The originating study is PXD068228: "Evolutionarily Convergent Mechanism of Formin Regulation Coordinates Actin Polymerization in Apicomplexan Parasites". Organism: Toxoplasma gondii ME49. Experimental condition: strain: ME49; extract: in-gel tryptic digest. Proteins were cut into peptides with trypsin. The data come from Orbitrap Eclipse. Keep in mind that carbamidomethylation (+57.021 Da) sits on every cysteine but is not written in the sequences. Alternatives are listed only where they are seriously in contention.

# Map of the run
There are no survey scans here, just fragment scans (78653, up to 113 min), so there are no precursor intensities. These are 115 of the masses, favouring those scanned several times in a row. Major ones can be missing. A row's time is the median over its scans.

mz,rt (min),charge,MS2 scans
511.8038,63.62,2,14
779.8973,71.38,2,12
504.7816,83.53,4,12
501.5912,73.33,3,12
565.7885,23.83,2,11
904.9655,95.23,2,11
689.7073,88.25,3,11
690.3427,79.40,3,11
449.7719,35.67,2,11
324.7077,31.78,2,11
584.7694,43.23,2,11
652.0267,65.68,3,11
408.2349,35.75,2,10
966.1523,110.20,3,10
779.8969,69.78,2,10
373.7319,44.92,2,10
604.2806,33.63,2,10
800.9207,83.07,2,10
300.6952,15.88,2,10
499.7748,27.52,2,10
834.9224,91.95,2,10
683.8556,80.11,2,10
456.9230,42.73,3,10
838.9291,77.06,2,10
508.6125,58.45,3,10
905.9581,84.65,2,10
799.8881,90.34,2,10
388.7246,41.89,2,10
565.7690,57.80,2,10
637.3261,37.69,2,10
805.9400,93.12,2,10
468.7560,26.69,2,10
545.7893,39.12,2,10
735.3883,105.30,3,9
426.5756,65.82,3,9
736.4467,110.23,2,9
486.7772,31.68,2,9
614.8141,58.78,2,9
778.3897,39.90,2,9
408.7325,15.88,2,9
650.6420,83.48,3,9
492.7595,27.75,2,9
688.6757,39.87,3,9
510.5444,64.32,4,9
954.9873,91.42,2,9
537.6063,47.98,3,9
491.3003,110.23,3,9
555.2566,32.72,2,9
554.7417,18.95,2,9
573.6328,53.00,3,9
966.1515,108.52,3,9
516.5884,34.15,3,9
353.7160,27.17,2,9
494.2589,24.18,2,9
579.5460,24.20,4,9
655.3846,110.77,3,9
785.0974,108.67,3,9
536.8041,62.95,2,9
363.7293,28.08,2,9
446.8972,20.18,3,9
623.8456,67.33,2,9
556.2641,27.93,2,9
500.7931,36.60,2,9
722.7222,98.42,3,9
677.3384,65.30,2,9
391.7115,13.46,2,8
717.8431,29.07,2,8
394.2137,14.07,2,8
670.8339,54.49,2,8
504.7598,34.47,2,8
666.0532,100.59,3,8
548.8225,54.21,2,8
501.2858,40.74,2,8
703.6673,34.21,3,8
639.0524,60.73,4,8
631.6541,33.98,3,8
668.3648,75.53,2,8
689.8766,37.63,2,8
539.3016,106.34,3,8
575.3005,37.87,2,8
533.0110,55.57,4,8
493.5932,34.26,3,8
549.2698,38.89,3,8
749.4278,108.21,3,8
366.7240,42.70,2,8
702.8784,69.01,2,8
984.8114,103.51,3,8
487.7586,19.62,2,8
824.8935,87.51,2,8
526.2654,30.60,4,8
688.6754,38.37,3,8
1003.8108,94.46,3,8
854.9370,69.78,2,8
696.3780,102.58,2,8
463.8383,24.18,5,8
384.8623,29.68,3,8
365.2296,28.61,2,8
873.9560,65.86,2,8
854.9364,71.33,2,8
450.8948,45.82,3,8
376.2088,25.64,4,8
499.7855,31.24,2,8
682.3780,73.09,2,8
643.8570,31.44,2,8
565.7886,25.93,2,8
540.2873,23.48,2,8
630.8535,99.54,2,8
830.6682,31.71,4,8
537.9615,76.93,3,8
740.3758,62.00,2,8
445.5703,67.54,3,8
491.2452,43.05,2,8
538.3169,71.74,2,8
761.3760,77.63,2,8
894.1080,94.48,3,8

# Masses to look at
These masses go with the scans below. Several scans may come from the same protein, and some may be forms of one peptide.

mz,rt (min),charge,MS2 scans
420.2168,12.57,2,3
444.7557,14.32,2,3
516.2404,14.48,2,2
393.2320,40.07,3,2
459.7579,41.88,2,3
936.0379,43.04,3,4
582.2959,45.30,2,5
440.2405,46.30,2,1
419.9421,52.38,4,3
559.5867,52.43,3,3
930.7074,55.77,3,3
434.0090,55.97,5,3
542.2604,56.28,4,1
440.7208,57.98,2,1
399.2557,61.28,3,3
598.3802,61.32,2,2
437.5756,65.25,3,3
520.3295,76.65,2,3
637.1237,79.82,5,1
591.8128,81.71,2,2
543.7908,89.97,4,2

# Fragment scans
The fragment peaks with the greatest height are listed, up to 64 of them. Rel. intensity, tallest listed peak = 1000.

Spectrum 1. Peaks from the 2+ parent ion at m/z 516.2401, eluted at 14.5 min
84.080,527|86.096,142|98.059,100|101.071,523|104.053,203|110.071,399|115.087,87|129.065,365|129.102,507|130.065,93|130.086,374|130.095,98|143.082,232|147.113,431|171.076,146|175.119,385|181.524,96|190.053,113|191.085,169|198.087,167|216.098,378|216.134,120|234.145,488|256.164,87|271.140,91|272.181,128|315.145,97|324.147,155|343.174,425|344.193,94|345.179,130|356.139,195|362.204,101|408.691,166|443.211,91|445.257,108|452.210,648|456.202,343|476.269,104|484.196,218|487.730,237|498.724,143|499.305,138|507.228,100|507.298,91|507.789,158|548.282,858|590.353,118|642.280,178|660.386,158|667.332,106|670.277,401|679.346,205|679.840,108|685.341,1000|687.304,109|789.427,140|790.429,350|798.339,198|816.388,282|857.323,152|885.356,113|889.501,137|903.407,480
Ion assignments:
y1 +K	147.113
y2 +S	234.145
y3 +Q	362.204
y4 +W	548.282
y5 +H	685.341
y5++	343.174
y6 +M	816.388
y6++	408.691
y7 +S	903.407
y7++	452.210
y8++ +A	487.730
b2 +GA	129.065
b3 +S	216.098
b5 +MH	484.196
b6 +W	670.277
b7 +Q	798.339
b8 +S	885.356
y1-H2O	129.102
y1-NH3	130.086
y2-H2O	216.134
y3-H2O	344.193
y3-NH3	345.179
y5-H2O	667.332
y7-H2O++	443.211
b3-H2O	198.087
a2	101.071
a5	456.202
a6	642.280
p-H2O++	507.228
WQ internal	315.145
HW internal	324.147
SMH internal	356.139
immonium K-NH3	84.080
immonium M	104.053
immonium H	110.071
Ranked matches:
1) GASMHWQSK (prob. 99%)
From: Eukaryotic translation initiation factor 3 subunit B (TGME49_222860, A0A125YS99)

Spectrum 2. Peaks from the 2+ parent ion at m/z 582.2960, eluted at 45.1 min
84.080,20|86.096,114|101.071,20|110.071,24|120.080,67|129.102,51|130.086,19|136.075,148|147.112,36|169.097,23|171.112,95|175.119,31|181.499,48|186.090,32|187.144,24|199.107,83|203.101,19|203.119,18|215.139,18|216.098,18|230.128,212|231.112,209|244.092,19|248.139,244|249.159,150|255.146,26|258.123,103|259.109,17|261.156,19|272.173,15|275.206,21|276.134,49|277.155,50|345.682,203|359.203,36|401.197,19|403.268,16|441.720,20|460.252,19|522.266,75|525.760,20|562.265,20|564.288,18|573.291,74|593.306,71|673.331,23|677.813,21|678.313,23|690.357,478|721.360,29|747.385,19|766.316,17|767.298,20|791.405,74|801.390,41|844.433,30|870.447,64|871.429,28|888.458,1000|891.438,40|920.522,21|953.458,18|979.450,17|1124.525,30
Ion assignments:
y1 +R	175.119
y2 +P	272.173
y3 +S	359.203
y4 +Y	522.266
y5 +A	593.306
y6 +P	690.357
y6++	345.682
y7 +T	791.405
y8 +P	888.458
b2 +QF	276.134
y2-NH3	255.146
y6-NH3	673.331
y8-H2O	870.447
y8-NH3	871.429
b2-H2O	258.123
b2-NH3	259.109
a1	101.071
a2	248.139
p-H2O++	573.291
PA internal	169.097
PT-CO internal	171.112
PT internal	199.107
immonium F	120.080
immonium Y	136.075
Ranked matches:
1) QFPTPAYSPR (prob. 99%)
From: Eukaryotic translation initiation factor 3 subunit B (TGME49_222860, A0A125YS99)

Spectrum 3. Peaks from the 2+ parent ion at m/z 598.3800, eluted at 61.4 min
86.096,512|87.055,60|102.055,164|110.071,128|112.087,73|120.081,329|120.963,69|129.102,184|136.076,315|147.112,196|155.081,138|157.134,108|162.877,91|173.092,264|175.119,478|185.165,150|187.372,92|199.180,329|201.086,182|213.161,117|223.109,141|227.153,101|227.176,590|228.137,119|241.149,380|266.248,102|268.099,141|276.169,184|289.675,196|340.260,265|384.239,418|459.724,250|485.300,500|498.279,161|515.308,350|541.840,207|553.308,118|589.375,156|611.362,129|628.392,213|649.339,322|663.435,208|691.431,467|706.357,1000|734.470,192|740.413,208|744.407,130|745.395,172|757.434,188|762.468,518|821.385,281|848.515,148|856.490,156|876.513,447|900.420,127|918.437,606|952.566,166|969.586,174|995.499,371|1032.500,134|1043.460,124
Ion assignments:
y1 +R	175.119
y4 +PSR	515.308
y5 +I	628.392
y6 +E	757.434
y8 +LV	969.586
y8++	485.300
y9++ +L	541.840
b2 +LL	227.176
b3 +L	340.260
y4-NH3	498.279
y5-NH3	611.362
y6-NH3	740.413
y8-NH3	952.566
a2	199.180
p-H2O++	589.375
immonium L/I	86.096
immonium E	102.055
immonium R-NH3	112.087
Ranked matches:
1) LLLVEIPSRR (prob. 99%)
From: Eukaryotic translation initiation factor 3 subunit B (TGME49_222860, A0A125YS99)
Likely also present: NRLPPLANPDGPFETR, charge 3, m/z 598.65; its peaks: y2 276.169, b3 384.239, b6 691.431, y6 706.357, b7 762.468, y7 821.385, b8 876.513, y8 918.437

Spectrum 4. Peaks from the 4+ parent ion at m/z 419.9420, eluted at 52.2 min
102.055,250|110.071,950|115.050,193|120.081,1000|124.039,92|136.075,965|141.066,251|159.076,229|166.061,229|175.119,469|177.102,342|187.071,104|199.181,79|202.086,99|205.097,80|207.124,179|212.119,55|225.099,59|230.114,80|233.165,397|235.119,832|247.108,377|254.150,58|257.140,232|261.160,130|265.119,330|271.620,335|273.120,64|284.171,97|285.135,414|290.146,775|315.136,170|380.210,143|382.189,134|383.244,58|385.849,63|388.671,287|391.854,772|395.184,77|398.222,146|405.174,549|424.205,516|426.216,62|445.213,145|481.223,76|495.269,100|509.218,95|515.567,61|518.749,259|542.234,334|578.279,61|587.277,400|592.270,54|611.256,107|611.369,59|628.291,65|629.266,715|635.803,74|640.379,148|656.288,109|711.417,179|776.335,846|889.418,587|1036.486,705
Ion assignments:
y1 +R	175.119
y2 +D	290.146
y3 +D	405.174
y4 +H	542.234
y4++	271.620
y5 +S	629.266
y5++	315.136
y6 +F	776.335
y6++	388.671
y7 +L	889.418
y7++	445.213
y8 +F	1036.486
y8++	518.749
y9++ +H	587.277
y9+++	391.854
y10++ +P	635.803
y10+++	424.205
b2 +GG	115.050
y2-NH3	273.120
y5-H2O	611.256
GE-CO internal	159.076
GE internal	187.071
PH-CO internal	207.124
SH internal	225.099
FL-CO internal	233.165
PH internal	235.119
HF-CO internal	257.140
FL internal	261.160
HF internal	285.135
PHF internal	382.189
HFL internal	398.222
PHFL internal	495.269
immonium E	102.055
immonium H	110.071
immonium F	120.081
immonium Y	136.075
Ranked matches:
1) GGEYPHFLFSHDDR (prob. 99%)
From: Eukaryotic translation initiation factor 3 subunit B (TGME49_222860, A0A125YS99)

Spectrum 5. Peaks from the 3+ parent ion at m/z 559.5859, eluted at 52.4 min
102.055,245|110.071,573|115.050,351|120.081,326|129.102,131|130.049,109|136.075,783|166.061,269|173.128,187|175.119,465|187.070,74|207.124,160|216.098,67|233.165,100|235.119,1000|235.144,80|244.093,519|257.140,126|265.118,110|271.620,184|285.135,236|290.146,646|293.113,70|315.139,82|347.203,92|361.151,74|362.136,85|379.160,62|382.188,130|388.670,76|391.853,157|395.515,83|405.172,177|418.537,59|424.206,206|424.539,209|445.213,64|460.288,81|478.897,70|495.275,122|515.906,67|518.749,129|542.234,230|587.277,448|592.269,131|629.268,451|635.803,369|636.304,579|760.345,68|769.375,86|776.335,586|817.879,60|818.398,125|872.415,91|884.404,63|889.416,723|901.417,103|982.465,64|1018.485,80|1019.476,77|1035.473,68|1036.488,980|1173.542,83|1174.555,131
The same neutral mass as scan 4, at another charge and at about the same time. Recurring here: that scan's y6, y6++, y7, y7++, y8, y8++, y9++ and y10++.
Ion assignments:
y1 +R	175.119
y2 +D	290.146
y3 +D	405.172
y4 +H	542.234
y4++	271.620
y5 +S	629.268
y5++	315.139
y6 +F	776.335
y6++	388.670
y7 +L	889.416
y7++	445.213
y8 +F	1036.488
y8++	518.749
y9 +H	1173.542
y9++	587.277
y10++ +P	635.803
b2 +GG	115.050
b3 +E	244.093
b8	901.417
y8-H2O	1018.485
a3	216.098
GE internal	187.070
PH-CO internal	207.124
PH internal	235.119
HF-CO internal	257.140
EY-CO internal	265.118
HF internal	285.135
EY internal	293.113
PHF internal	382.188
PHFL internal	495.275
immonium E	102.055
immonium H	110.071
immonium F	120.081
immonium Y	136.075
Ranked matches:
1) GGEYPHFLFSHDDR (prob. 99%)
From: Eukaryotic translation initiation factor 3 subunit B (TGME49_222860, A0A125YS99)

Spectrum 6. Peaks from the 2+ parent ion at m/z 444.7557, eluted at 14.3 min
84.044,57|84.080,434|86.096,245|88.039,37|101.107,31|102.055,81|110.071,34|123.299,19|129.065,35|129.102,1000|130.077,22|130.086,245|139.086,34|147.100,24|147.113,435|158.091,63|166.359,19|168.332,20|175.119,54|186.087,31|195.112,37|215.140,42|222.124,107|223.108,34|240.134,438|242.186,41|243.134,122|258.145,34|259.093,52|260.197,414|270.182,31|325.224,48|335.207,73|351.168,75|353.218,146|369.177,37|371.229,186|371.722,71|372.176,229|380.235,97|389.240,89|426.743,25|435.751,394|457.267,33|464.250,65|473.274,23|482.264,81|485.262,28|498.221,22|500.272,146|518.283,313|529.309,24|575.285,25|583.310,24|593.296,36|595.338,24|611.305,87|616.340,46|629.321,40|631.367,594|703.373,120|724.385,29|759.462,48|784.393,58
Ion assignments:
y1 +K	147.113
y2 +I	260.197
y3 +E	389.240
y4 +E	518.283
y5 +L	631.367
y6 +K	759.462
y6++	380.235
b2 +EK	258.145
b3 +L	371.229
b4 +E	500.272
y1-H2O	129.102
y1-NH3	130.086
y2-H2O	242.186
y6-NH3++	371.722
b2-H2O	240.134
b3-H2O	353.218
b4-H2O	482.264
b5-H2O	611.305
b6-H2O	724.385
a1	102.055
p-H2O++	435.751
LE-CO internal	215.140
LE internal	243.134
EE internal	259.093
LEE internal	372.176
LEEI internal	485.262
immonium E-H2O	84.044
immonium K-NH3	84.080
immonium L/I	86.096
immonium K	101.107
Ranked matches:
1) EKLEEIK (prob. 50%)
2) EKIEEIK (prob. 50%)
Mass alone cannot separate the I and L versions.
From: Eukaryotic translation initiation factor 3 subunit B (TGME49_222860, A0A125YS99)

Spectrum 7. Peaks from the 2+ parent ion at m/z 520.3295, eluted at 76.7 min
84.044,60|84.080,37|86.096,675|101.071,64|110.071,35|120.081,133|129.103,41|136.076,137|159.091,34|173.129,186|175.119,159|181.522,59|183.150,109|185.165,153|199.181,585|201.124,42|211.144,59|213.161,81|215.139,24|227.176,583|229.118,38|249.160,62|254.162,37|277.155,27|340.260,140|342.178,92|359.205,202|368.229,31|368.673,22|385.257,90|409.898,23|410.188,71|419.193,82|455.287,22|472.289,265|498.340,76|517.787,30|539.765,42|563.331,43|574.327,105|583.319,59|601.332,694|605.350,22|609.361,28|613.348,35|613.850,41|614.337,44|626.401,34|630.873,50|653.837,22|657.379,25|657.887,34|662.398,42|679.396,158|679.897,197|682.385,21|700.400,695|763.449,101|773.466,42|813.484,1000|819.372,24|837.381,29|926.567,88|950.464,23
Compared with scan 3, this peptide measures about 156.10 Da lighter. Shared peaks include scan 3's b2, b3 and y1. Moved by the same mass: that scan's y4 to 359.205 (y3 here), y5 to 472.289 (y4 here), y6 to 601.332 (y5 here), y8 to 813.484 (y7 here).
Ion assignments:
y1 +R	175.119
y3 +PS	359.205
y4 +I	472.289
y5 +E	601.332
y6 +V	700.400
y7 +L	813.484
y8 +L	926.567
b2 +LL	227.176
b3 +L	340.260
y3-NH3	342.178
y5-H2O	583.319
y6-H2O	682.385
a2	199.181
IP-CO internal	183.150
LV-CO internal	185.165
VE-CO internal	201.124
IP internal	211.144
LV internal	213.161
VE internal	229.118
LLVE internal	455.287
immonium E-H2O	84.044
immonium L/I	86.096
Ranked matches:
1) LLLVEIPSR (prob. 99%)
From: Eukaryotic translation initiation factor 3 subunit B (TGME49_222860, A0A125YS99)
Likely also present: RPHQCGTIQLDFQLPIR, charge 4, m/z 520.53; its peaks: b2 254.162, y3 385.257, y4 498.340, y5 626.401, y6 773.466, b7 837.381, b8 950.464

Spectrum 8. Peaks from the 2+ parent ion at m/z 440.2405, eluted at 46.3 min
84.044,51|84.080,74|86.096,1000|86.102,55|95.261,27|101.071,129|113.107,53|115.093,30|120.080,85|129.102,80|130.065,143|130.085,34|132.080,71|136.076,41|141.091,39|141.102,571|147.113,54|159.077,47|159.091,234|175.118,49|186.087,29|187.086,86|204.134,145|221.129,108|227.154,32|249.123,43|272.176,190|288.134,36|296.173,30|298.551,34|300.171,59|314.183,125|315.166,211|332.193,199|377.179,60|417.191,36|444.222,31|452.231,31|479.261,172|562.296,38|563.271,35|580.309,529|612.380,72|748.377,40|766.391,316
Ion assignments:
y1 +K	147.113
y2 +G	204.134
y3 +Q	332.193
y4 +F	479.261
y5 +T	580.309
y6 +W	766.391
b2 +IW	300.171
y1-H2O	129.102
y1-NH3	130.085
y3-H2O	314.183
y3-NH3	315.166
y5-H2O	562.296
y6-H2O	748.377
a2	272.176
QG internal	186.087
TF-CO internal	221.129
TF internal	249.123
WT internal	288.134
TFQ internal	377.179
immonium Q-NH3	84.044
immonium K-NH3	84.080
immonium L/I	86.096
immonium Q	101.071
immonium F	120.080
immonium W	159.091
Ranked matches:
1) IWTFQGK (prob. 99%)
From: Eukaryotic translation initiation factor 3 subunit B (TGME49_222860, A0A125YS99)

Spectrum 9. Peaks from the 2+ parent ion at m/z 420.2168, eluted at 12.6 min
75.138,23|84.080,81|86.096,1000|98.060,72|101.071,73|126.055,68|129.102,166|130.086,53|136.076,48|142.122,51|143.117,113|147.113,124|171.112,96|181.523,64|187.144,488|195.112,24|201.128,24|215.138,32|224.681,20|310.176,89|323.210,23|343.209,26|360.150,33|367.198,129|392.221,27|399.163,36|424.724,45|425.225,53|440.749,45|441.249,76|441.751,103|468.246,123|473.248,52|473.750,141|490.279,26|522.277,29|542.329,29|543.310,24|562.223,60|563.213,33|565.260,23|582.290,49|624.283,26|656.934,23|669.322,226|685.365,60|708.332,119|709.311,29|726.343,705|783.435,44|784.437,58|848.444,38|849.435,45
Ion assignments:
y1 +K	147.113
y2 +Y	310.176
y3 +G	367.198
y4 +T	468.246
y5 +N	582.290
y6 +S	669.322
y7 +G	726.343
b2 +LG	171.112
y1-H2O	129.102
y1-NH3	130.086
y5-NH3	565.260
y7-H2O	708.332
y7-NH3	709.311
a2	143.117
GSNT internal	360.150
immonium K-NH3	84.080
immonium L/I	86.096
immonium Y	136.076
Ranked matches:
1) LGSNTGYK (prob. 99%)
From: Eukaryotic translation initiation factor 3 subunit B (TGME49_222860, A0A125YS99)

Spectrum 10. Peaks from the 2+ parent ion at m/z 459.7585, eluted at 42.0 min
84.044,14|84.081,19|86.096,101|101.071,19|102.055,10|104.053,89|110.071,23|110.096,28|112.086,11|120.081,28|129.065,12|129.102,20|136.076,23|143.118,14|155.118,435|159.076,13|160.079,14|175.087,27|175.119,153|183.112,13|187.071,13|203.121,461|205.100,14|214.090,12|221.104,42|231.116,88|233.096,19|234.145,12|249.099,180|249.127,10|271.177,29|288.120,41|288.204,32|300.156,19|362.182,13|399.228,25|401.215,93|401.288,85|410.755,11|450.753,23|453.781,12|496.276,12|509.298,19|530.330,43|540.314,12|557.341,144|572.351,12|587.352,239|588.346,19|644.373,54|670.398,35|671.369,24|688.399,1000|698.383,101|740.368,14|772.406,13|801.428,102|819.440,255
Ion assignments:
y1 +R	175.119
y2 +L	288.204
y3 +L	401.288
y4 +E	530.330
y5 +G	587.352
y6 +T	688.399
y7 +M	819.440
b2 +VM	231.116
y2-NH3	271.177
y6-NH3	671.369
y7-H2O	801.428
y7-H2O++	401.215
a2	203.121
p-H2O++	450.753
TG internal	159.076
GE internal	187.071
MT-CO internal	205.100
MT internal	233.096
TGE internal	288.120
GEL internal	300.156
immonium E-H2O	84.044
immonium L/I	86.096
immonium E	102.055
immonium M	104.053
immonium R-NH3	112.086
Ranked matches:
1) VMTGELLR (prob. 99%)
From: Eukaryotic translation initiation factor 3 subunit B (TGME49_222860, A0A125YS99)

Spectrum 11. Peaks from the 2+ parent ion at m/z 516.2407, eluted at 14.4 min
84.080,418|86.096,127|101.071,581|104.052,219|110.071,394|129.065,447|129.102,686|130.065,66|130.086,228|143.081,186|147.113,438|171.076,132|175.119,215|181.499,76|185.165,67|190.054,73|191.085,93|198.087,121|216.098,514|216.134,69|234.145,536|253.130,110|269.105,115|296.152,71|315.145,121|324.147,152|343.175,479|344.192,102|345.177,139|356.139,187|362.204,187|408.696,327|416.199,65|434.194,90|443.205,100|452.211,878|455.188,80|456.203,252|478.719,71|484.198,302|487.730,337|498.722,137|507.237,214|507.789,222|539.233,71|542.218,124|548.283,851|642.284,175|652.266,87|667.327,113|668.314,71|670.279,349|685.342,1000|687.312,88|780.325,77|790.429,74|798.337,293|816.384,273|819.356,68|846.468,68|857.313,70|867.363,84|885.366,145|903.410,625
Same precursor as scan 1 and at about the same time. Shared peaks include that scan's y4, y5, y5++, y6, y6++, y7, y7++ and y8++.
Ion assignments:
y1 +K	147.113
y2 +S	234.145
y3 +Q	362.204
y4 +W	548.283
y5 +H	685.342
y5++	343.175
y6 +M	816.384
y6++	408.696
y7 +S	903.410
y7++	452.211
y8++ +A	487.730
b2 +GA	129.065
b3 +S	216.098
b5 +MH	484.198
b6 +W	670.279
b7 +Q	798.337
b8 +S	885.366
y1-H2O	129.102
y1-NH3	130.086
y2-H2O	216.134
y3-H2O	344.192
y3-NH3	345.177
y5-H2O	667.327
y5-NH3	668.314
y7-H2O++	443.205
y8-H2O++	478.719
b3-H2O	198.087
b6-H2O	652.266
b7-H2O	780.325
b8-H2O	867.363
a2	101.071
a5	456.203
a6	642.284
p-H2O++	507.237
MH internal	269.105
HW-CO internal	296.152
WQ internal	315.145
HW internal	324.147
SMH internal	356.139
MHW internal	455.188
HWQS internal	539.233
SMHW internal	542.218
immonium K-NH3	84.080
immonium M	104.052
immonium H	110.071
Ranked matches:
1) GASMHWQSK (prob. 99%)
From: Eukaryotic translation initiation factor 3 subunit B (TGME49_222860, A0A125YS99)

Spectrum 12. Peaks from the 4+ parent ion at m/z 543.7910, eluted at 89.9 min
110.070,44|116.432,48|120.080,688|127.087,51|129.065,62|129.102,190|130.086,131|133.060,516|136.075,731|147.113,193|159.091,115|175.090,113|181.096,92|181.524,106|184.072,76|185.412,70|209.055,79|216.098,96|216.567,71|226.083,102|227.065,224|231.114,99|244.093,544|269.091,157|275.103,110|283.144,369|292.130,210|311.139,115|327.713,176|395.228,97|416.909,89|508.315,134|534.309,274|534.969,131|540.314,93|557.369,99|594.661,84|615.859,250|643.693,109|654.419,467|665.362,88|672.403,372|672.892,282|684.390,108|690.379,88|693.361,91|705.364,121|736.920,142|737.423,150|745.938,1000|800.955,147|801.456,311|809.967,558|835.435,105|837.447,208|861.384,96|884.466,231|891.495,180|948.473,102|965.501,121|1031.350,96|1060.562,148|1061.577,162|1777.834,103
Ion assignments:
y1 +K	147.113
y5	557.369
y6 +P	654.419
y6++	327.713
y10++	615.859
y11++ +L	672.403
y12++ +F	745.938
y13++ +Q	809.967
y13+++	540.314
y14++ +Y	891.495
y15+++ +F	643.693
b2 +DQ	244.093
y1-H2O	129.102
y1-NH3	130.086
y12-NH3++	737.423
y13-H2O++	800.955
y13-NH3++	801.456
b2-H2O	226.083
b2-NH3	227.065
b15-NH3++	948.473
a2	216.098
FY-CO internal	283.144
YQ internal	292.130
FY internal	311.139
PPSL internal	395.228
PPSLL internal	508.315
immonium H	110.070
immonium F	120.080
immonium Y	136.075
immonium W	159.091
Ranked matches:
1) DQFYQFLWRPHPPSLLK (prob. 99%)
From: Eukaryotic translation initiation factor 3 subunit B (TGME49_222860, A0A125YS99)

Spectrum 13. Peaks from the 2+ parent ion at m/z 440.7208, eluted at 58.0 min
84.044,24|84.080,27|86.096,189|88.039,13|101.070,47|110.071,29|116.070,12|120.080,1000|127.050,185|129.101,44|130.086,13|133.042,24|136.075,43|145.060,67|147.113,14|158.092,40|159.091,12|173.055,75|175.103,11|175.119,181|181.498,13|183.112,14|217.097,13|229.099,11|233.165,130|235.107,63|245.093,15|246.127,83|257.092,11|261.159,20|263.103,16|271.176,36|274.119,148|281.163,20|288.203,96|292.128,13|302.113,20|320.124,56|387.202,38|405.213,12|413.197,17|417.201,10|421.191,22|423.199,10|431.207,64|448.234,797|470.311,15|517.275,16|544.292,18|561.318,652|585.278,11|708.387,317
Ion assignments:
y1 +R	175.119
y2 +L	288.203
y3 +C	448.234
y4 +L	561.318
y4++	281.163
y5 +F	708.387
b2 +GD	173.055
b3 +F	320.124
y1-NH3	158.092
y2-NH3	271.176
y3-NH3	431.207
y4-NH3	544.292
b3-H2O	302.113
a2	145.060
a3	292.128
FL-CO internal	233.165
DF-CO internal	235.107
LC-CO internal	246.127
FL internal	261.159
DF internal	263.103
LC internal	274.119
FLC internal	421.191
immonium L/I	86.096
immonium D	88.039
immonium F	120.080
immonium C(cam)	133.042
Ranked matches:
1) GDFLCLR (prob. 99%)
From: Eukaryotic translation initiation factor 3 subunit B (TGME49_222860, A0A125YS99)

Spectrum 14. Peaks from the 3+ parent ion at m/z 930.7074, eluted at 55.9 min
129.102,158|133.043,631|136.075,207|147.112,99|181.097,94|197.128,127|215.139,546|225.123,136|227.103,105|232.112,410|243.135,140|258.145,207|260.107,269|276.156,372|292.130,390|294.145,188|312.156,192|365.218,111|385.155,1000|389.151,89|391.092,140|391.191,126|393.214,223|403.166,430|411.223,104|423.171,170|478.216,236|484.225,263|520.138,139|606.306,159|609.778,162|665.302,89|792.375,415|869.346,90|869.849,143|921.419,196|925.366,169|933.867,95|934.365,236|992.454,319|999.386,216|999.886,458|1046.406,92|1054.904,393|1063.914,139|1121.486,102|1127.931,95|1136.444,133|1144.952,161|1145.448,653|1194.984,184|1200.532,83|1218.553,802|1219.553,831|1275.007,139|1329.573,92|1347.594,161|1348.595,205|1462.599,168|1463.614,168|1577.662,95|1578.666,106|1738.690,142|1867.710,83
Ion assignments:
y1 +K	147.112
y2 +E	276.156
y4 +SD	478.216
y5 +K	606.306
y7 +GE	792.375
y8 +E	921.419
y9 +A	992.454
y10 +E	1121.486
y11 +P	1218.553
y11++	609.778
y12 +E	1347.594
y14 +DD	1577.662
y15++ +C	869.346
y16++ +E	933.867
y17++ +M	999.386
y19++ +YQ	1144.952
b2 +EL	243.135
b3 +C	403.166
b5 +VY	665.302
y1-H2O	129.102
y2-H2O	258.145
y11-H2O	1200.532
y12-H2O	1329.573
y18-NH3++	1054.904
y19-NH3++	1136.444
b2-H2O	225.123
b3-H2O	385.155
b4-H2O	484.225
a2	215.139
EP internal	227.103
CV-CO internal	232.112
CV internal	260.107
YQ internal	292.130
QME internal	389.151
CDD internal	391.092
CVY internal	423.171
ECDD internal	520.138
immonium C(cam)	133.043
immonium Y	136.075
y15++ iso1	869.849
y17++ iso1	999.886
y11 iso1	1219.553
y12 iso1	1348.595
y14 iso1	1578.666
Ranked matches:
1) ELCVYQMECDDEPEAEGEKSDEK (prob. 99%)
From: Eukaryotic translation initiation factor 3 subunit B (TGME49_222860, A0A125YS99)

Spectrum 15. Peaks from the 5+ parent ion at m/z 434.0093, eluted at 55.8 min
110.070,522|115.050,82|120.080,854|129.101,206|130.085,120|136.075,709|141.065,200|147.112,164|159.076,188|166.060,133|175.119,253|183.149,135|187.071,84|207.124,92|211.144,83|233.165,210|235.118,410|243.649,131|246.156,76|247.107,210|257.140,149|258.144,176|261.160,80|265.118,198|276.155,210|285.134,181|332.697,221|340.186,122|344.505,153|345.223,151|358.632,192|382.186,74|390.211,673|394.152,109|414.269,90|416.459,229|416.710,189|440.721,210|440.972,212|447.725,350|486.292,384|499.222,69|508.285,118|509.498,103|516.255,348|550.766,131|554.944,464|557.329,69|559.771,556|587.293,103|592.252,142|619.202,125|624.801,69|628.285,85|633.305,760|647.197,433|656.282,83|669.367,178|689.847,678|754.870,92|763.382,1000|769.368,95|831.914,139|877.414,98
Against scan 4, the neutral mass is about 489.27 Da heavier. Shared peaks include that scan's b2 and y1. Shifted by that mass, divided by the ion's charge: that scan's y4++ to 516.255 (y8++ here), y5++ to 559.771 (y9++ here), y6++ to 633.305 (y10++ here), y7++ to 689.847 (y11++ here), y8++ to 763.382 (y12++ here).
Ion assignments:
y1 +R	175.119
y2 +A	246.156
y3 +V	345.223
y4 +Y	508.285
y5++ +R	332.697
y6++ +D	390.211
y7++ +D	447.725
y8++ +H	516.255
y8+++	344.505
y9++ +S	559.771
y10++ +F	633.305
y11++ +L	689.847
y12++ +F	763.382
y13++ +H	831.914
y13+++	554.944
y14+++ +P	587.293
b2 +GG	115.050
y7-NH3	877.414
y9-H2O++	550.766
y12-NH3++	754.870
GE-CO internal	159.076
GE internal	187.071
PH-CO internal	207.124
FL-CO internal	233.165
PH internal	235.118
HF-CO internal	257.140
FL internal	261.160
HF internal	285.134
PHF internal	382.186
immonium H	110.070
immonium F	120.080
immonium Y	136.075
Ranked matches:
1) GGEYPHFLFSHDDRYVAR (prob. 99%)
From: Eukaryotic translation initiation factor 3 subunit B (TGME49_222860, A0A125YS99)

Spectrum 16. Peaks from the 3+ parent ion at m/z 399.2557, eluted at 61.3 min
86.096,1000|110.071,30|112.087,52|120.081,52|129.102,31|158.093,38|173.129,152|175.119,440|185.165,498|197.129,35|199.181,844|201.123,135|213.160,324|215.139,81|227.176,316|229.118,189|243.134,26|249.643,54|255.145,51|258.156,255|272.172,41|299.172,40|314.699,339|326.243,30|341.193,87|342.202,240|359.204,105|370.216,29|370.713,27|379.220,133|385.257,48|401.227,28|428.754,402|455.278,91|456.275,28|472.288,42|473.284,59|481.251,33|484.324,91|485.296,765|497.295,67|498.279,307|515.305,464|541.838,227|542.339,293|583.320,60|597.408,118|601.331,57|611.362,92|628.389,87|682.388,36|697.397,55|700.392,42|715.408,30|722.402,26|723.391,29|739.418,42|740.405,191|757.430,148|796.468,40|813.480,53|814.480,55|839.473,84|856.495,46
Same neutral mass as scan 3, in a different charge state and at about the same time. Shared peaks include scan 3's b2, y1, y4, y5, y6, y8++ and y9++.
Ion assignments:
y1 +R	175.119
y4 +PSR	515.305
y4++	258.156
y5 +I	628.389
y5++	314.699
y6 +E	757.430
y6++	379.220
y7 +V	856.495
y7++	428.754
y8++ +L	485.296
y9++ +L	541.838
b2 +LL	227.176
y1-NH3	158.093
y3-NH3	401.227
y4-H2O	497.295
y4-NH3	498.279
y4-NH3++	249.643
y5-NH3	611.362
y6-H2O	739.418
y6-NH3	740.405
y6-H2O++	370.216
y7-NH3	839.473
a2	199.181
LV-CO internal	185.165
VE-CO internal	201.123
LV internal	213.160
EI-CO internal	215.139
VE internal	229.118
EI internal	243.134
LLV internal	326.243
PSR internal	341.193
LVE internal	342.202
immonium L/I	86.096
immonium R-NH3	112.087
y9++ iso1	542.339
Ranked matches:
1) LLLVEIPSRR (prob. 99%)
From: Eukaryotic translation initiation factor 3 subunit B (TGME49_222860, A0A125YS99)

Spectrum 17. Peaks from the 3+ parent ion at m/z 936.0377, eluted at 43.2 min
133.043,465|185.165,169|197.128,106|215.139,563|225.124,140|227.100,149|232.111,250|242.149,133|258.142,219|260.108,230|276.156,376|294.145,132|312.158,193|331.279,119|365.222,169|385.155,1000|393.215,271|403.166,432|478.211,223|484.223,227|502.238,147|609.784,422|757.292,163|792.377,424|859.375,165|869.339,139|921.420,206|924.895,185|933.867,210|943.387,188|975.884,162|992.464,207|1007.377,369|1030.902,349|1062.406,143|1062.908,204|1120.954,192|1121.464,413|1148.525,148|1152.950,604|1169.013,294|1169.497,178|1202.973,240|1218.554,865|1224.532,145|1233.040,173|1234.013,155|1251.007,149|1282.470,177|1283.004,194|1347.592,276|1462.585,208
Compared with scan 14, the neutral mass is about 15.99 Da heavier. The peaks in common include that scan's y7, y8, y9, y11, y11++, y12, y15++ and y16++. Moved by the same mass, divided by the ion's charge: that scan's y17++ to 1007.377, y19++ to 1152.950.
Ion assignments:
y2 +EK	276.156
y4 +SD	478.211
y7 +GEK	792.377
y8 +E	921.420
y9 +A	992.464
y11 +PE	1218.554
y11++	609.784
y12 +E	1347.592
y15++ +CDD	869.339
y16++ +E	933.867
y17++ +M(ox)	1007.377
y19++ +YQ	1152.950
y21++ +CV	1282.470
b3 +ELC	403.166
b4 +V	502.238
y2-H2O	258.142
y18-H2O++	1062.406
y18-NH3++	1062.908
y19-CH4SO++	1120.954
b2-H2O	225.124
b3-H2O	385.155
b4-H2O	484.223
a2	215.139
CV-CO internal	232.111
CV internal	260.108
immonium C(cam)	133.043
y19-CH4SO++ iso1	1121.464
Ranked matches:
1) ELCVYQM(ox)ECDDEPEAEGEKSDEK (prob. 99%)
From: Eukaryotic translation initiation factor 3 subunit B (TGME49_222860, A0A125YS99)

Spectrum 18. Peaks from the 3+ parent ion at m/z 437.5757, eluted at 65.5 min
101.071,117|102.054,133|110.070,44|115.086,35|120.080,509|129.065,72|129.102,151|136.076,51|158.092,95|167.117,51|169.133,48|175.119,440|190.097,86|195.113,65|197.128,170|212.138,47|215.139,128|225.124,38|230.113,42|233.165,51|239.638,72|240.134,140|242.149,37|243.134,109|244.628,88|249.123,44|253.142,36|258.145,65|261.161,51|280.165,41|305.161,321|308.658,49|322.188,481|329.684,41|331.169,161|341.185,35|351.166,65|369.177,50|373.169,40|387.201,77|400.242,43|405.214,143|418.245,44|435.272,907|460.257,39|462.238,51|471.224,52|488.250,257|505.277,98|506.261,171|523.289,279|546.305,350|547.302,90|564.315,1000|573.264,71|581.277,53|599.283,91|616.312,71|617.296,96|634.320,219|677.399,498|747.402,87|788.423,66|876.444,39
Ion assignments:
y1 +R	175.119
y2 +F	322.188
y3 +I	435.272
y4 +E	564.315
y5 +L	677.399
b2 +KE	258.145
b3 +F	405.214
b4 +T	506.261
b5 +Q	634.320
b6 +L	747.402
b7 +E	876.444
y1-NH3	158.092
y2-NH3	305.161
y3-NH3	418.245
y4-H2O	546.305
y6-NH3	788.423
b2-H2O	240.134
b3-H2O	387.201
b4-H2O	488.250
b4-H2O++	244.628
b5-H2O	616.312
b5-NH3	617.296
b5-H2O++	308.658
LE-CO internal	215.139
LE-H2O internal	225.124
TQ internal	230.113
IF-CO internal	233.165
QL internal	242.149
LE internal	243.134
FT internal	249.123
IF internal	261.161
immonium Q	101.071
immonium E	102.054
immonium F	120.080
Ranked matches:
1) KEFTQLEIFR (prob. 99%)
From: Eukaryotic translation initiation factor 3 subunit B (TGME49_222860, A0A125YS99)

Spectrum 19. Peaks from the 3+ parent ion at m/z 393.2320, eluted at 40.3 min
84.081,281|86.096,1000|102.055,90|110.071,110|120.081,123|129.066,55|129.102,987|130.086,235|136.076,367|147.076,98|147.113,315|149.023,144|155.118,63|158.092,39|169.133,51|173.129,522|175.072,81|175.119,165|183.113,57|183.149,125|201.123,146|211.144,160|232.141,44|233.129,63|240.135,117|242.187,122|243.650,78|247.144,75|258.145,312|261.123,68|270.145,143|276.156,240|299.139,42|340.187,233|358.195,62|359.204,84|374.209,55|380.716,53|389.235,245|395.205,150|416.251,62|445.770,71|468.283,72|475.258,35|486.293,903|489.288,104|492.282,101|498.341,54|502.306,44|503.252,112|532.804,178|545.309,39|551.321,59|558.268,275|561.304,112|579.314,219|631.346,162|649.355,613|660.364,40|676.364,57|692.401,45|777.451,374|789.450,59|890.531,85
Ion assignments:
y1 +K	147.113
y2 +E	276.156
y3 +L	389.235
y4 +P	486.293
y4++	243.650
y5 +Y	649.355
y6 +K	777.451
y7 +L	890.531
y7++	445.770
y8++ +S	489.288
y9++ +S	532.804
b2 +LS	201.123
b6	692.401
b7 +P	789.450
y1-H2O	129.102
y1-NH3	130.086
y2-H2O	258.145
y4-H2O	468.283
y5-H2O	631.346
y6-NH3++	380.716
b2-H2O	183.113
b3-H2O	270.145
a2	173.129
SS-CO internal	147.076
SS internal	175.072
PL-CO internal	183.149
PL internal	211.144
YP-CO internal	233.129
LK internal	242.187
YP internal	261.123
PLE internal	340.187
YPL internal	374.209
SSLK internal	416.251
SLKY internal	492.282
LKYP internal	502.306
YPLE internal	503.252
immonium K-NH3	84.081
immonium L/I	86.096
immonium E	102.055
immonium Y	136.076
Ranked matches:
1) LSSLKYPLEK (prob. 99%)
From: Eukaryotic translation initiation factor 3 subunit B (TGME49_222860, A0A125YS99)

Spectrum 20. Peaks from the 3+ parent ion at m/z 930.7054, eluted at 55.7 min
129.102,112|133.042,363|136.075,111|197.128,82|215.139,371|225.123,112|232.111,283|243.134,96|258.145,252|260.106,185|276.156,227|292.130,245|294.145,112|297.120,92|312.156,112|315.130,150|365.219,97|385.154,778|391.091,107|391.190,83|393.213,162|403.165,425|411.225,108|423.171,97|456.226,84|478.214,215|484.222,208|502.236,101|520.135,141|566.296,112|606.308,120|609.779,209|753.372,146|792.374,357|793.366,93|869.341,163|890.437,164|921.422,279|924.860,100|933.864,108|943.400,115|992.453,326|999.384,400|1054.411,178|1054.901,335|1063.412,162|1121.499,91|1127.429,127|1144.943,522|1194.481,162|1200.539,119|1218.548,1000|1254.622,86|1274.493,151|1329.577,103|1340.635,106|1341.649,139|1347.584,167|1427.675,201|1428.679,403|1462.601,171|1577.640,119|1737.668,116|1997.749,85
The same precursor as scan 14 and at about the same time. The peaks in common include scan 14's y11, y11++, y12, y14, y15++, y16++, y17++ and y19++.
Ion assignments:
y2 +EK	276.156
y4 +SD	478.214
y5 +K	606.308
y7 +GE	792.374
y8 +E	921.422
y9 +A	992.453
y10 +E	1121.499
y11 +P	1218.548
y11++	609.779
y12 +E	1347.584
y13 +D	1462.601
y14 +D	1577.640
y15 +C	1737.668
y15++	869.341
y16++ +E	933.864
y17 +M	1997.749
y17++	999.384
y18++ +Q	1063.412
y19++ +Y	1144.943
y20++ +V	1194.481
y21++ +C	1274.493
b2 +EL	243.134
b3 +C	403.165
b4 +V	502.236
y1-H2O	129.102
y2-H2O	258.145
y11-H2O	1200.539
y12-H2O	1329.577
y16-H2O++	924.860
y18-H2O++	1054.411
y18-NH3++	1054.901
b2-H2O	225.123
b3-H2O	385.154
b4-H2O	484.222
a2	215.139
CV-CO internal	232.111
CV internal	260.106
YQ internal	292.130
CDD internal	391.091
CVY internal	423.171
ECDD internal	520.135
immonium C(cam)	133.042
immonium Y	136.075
Ranked matches:
1) ELCVYQMECDDEPEAEGEKSDEK (prob. 99%)
From: Eukaryotic translation initiation factor 3 subunit B (TGME49_222860, A0A125YS99)

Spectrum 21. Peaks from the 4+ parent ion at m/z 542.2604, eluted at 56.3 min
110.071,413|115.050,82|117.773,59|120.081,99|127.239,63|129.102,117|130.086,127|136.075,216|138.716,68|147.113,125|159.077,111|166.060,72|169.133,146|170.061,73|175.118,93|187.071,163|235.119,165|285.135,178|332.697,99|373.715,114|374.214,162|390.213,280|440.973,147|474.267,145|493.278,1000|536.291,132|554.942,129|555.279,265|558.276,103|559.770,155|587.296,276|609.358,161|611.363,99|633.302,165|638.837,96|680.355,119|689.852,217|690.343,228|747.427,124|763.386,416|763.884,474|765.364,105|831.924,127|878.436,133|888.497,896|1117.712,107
Same neutral mass as scan 15, in a different charge state and at about the same time. The peaks in common include scan 15's y6++, y9++, y10++, y11++, y12++, y13++, y13+++ and y14+++.
Ion assignments:
y1 +R	175.118
y5++	332.697
y6++ +D	390.213
y9++ +SHD	559.770
y10++ +F	633.302
y11++ +L	689.852
y12++ +F	763.386
y13++ +H	831.924
y13+++	554.942
y14+++ +P	587.296
b2 +GG	115.050
immonium H	110.071
immonium F	120.081
immonium Y	136.075
y12++ iso1	763.884
Ranked matches:
1) GGEYPHFLFSHDDRYVAR (prob. 99%)
From: Eukaryotic translation initiation factor 3 subunit B (TGME49_222860, A0A125YS99)

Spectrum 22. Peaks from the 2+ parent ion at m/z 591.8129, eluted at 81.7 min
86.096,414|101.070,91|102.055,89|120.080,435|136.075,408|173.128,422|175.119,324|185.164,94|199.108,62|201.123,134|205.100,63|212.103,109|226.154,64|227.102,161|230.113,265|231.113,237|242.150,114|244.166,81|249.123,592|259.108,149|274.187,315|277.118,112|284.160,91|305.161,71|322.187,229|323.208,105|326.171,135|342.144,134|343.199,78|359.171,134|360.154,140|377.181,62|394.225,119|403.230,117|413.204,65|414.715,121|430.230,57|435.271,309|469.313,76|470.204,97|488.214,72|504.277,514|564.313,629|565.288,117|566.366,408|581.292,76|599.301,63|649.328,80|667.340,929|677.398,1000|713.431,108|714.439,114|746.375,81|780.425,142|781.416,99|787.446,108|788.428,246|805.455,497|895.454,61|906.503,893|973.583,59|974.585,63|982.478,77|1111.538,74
Against scan 18, this peptide measures about 128.09 Da lighter. Shared peaks include scan 18's y1, y2, y3, y4 and y5. Shifted by that mass: that scan's b3 to 277.118 (b2 here).
Ion assignments:
y1 +R	175.119
y2 +F	322.187
y3 +I	435.271
y4 +E	564.313
y5 +L	677.398
y6 +Q	805.455
y6++	403.230
y7 +T	906.503
b2 +EF	277.118
y2-NH3	305.161
y6-H2O	787.446
y6-NH3	788.428
y6-H2O++	394.225
b2-H2O	259.108
b3-H2O	360.154
b4-H2O	488.214
a1	102.055
a2	249.123
TQ-H2O internal	212.103
TQ internal	230.113
QL internal	242.150
TQL internal	343.199
FTQ-H2O internal	359.171
FTQ internal	377.181
immonium L/I	86.096
immonium Q	101.070
immonium F	120.080
Ranked matches:
1) EFTQLEIFR (prob. 99%)
From: Eukaryotic translation initiation factor 3 subunit B (TGME49_222860, A0A125YS99)

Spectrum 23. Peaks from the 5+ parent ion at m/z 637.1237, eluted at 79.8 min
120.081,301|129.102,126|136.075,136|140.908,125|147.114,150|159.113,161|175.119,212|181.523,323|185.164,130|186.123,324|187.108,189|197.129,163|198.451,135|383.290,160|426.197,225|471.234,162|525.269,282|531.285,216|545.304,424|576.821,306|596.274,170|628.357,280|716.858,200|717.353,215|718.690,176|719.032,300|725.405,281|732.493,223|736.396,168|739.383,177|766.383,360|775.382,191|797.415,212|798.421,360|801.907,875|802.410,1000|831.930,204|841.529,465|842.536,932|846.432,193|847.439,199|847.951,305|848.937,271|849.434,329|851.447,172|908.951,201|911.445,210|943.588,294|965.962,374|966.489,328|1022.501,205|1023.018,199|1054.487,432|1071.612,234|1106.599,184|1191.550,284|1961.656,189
Ion assignments:
y1 +R	175.119
y6	739.383
y8 +WE	1054.487
y9 +H	1191.550
y9++	596.274
y11++ +QL	716.858
y12++ +V	766.383
y13++ +A	801.907
y14++ +V	851.447
y15++ +D	908.951
y16++ +N	965.962
y17++ +L	1022.501
b7	797.415
b8 +N	911.445
y7-NH3++	426.197
PVDNV internal	525.269
immonium Y	136.075
y13++ iso1	802.410
Ranked matches:
1) EKDIPVDNVQLNDVAVQLHWEEGYSKR (prob. 99%)
From: Eukaryotic translation initiation factor 3 subunit B (TGME49_222860, A0A125YS99)

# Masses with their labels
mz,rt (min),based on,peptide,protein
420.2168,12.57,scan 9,LGSNTGYK,Eukaryotic translation initiation factor 3 subunit B (A0A125YS99)
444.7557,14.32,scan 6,EKLEEIK (I or L uncertain),Eukaryotic translation initiation factor 3 subunit B (A0A125YS99)
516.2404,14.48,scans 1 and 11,GASMHWQSK,Eukaryotic translation initiation factor 3 subunit B (A0A125YS99)
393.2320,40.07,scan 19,LSSLKYPLEK,Eukaryotic translation initiation factor 3 subunit B (A0A125YS99)
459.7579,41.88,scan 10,VMTGELLR,Eukaryotic translation initiation factor 3 subunit B (A0A125YS99)
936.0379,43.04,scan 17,ELCVYQM(ox)ECDDEPEAEGEKSDEK,Eukaryotic translation initiation factor 3 subunit B (A0A125YS99)
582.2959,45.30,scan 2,QFPTPAYSPR,Eukaryotic translation initiation factor 3 subunit B (A0A125YS99)
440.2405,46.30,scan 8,IWTFQGK,Eukaryotic translation initiation factor 3 subunit B (A0A125YS99)
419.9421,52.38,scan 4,GGEYPHFLFSHDDR,Eukaryotic translation initiation factor 3 subunit B (A0A125YS99)
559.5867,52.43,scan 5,GGEYPHFLFSHDDR,Eukaryotic translation initiation factor 3 subunit B (A0A125YS99)
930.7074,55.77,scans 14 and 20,ELCVYQMECDDEPEAEGEKSDEK,Eukaryotic translation initiation factor 3 subunit B (A0A125YS99)
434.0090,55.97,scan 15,GGEYPHFLFSHDDRYVAR,Eukaryotic translation initiation factor 3 subunit B (A0A125YS99)
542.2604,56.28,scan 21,GGEYPHFLFSHDDRYVAR,Eukaryotic translation initiation factor 3 subunit B (A0A125YS99)
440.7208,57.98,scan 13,GDFLCLR,Eukaryotic translation initiation factor 3 subunit B (A0A125YS99)
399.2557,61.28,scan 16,LLLVEIPSRR,Eukaryotic translation initiation factor 3 subunit B (A0A125YS99)
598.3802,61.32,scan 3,LLLVEIPSRR,Eukaryotic translation initiation factor 3 subunit B (A0A125YS99)
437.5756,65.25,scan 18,KEFTQLEIFR,Eukaryotic translation initiation factor 3 subunit B (A0A125YS99)
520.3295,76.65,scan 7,LLLVEIPSR,Eukaryotic translation initiation factor 3 subunit B (A0A125YS99)
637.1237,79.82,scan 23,EKDIPVDNVQLNDVAVQLHWEEGYSKR,Eukaryotic translation initiation factor 3 subunit B (A0A125YS99)
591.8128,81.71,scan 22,EFTQLEIFR,Eukaryotic translation initiation factor 3 subunit B (A0A125YS99)
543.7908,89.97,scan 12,DQFYQFLWRPHPPSLLK,Eukaryotic translation initiation factor 3 subunit B (A0A125YS99)

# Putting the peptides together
- Scans 1, 2, 3, 4, 5, 6, 7, 8, 9, 10, 11, 12, 13, 14, 15, 16, 17, 18, 19, 20, 21, 22 and 23: 17 peptides of Eukaryotic translation initiation factor 3 subunit B (TGME49_222860, A0A125YS99). These scans cover residues 302-337, 342-364, 383-392, 416-425, 437-452, 465-474, 477-503, 622-636, 644-660 and 662-668 of its 756 residues.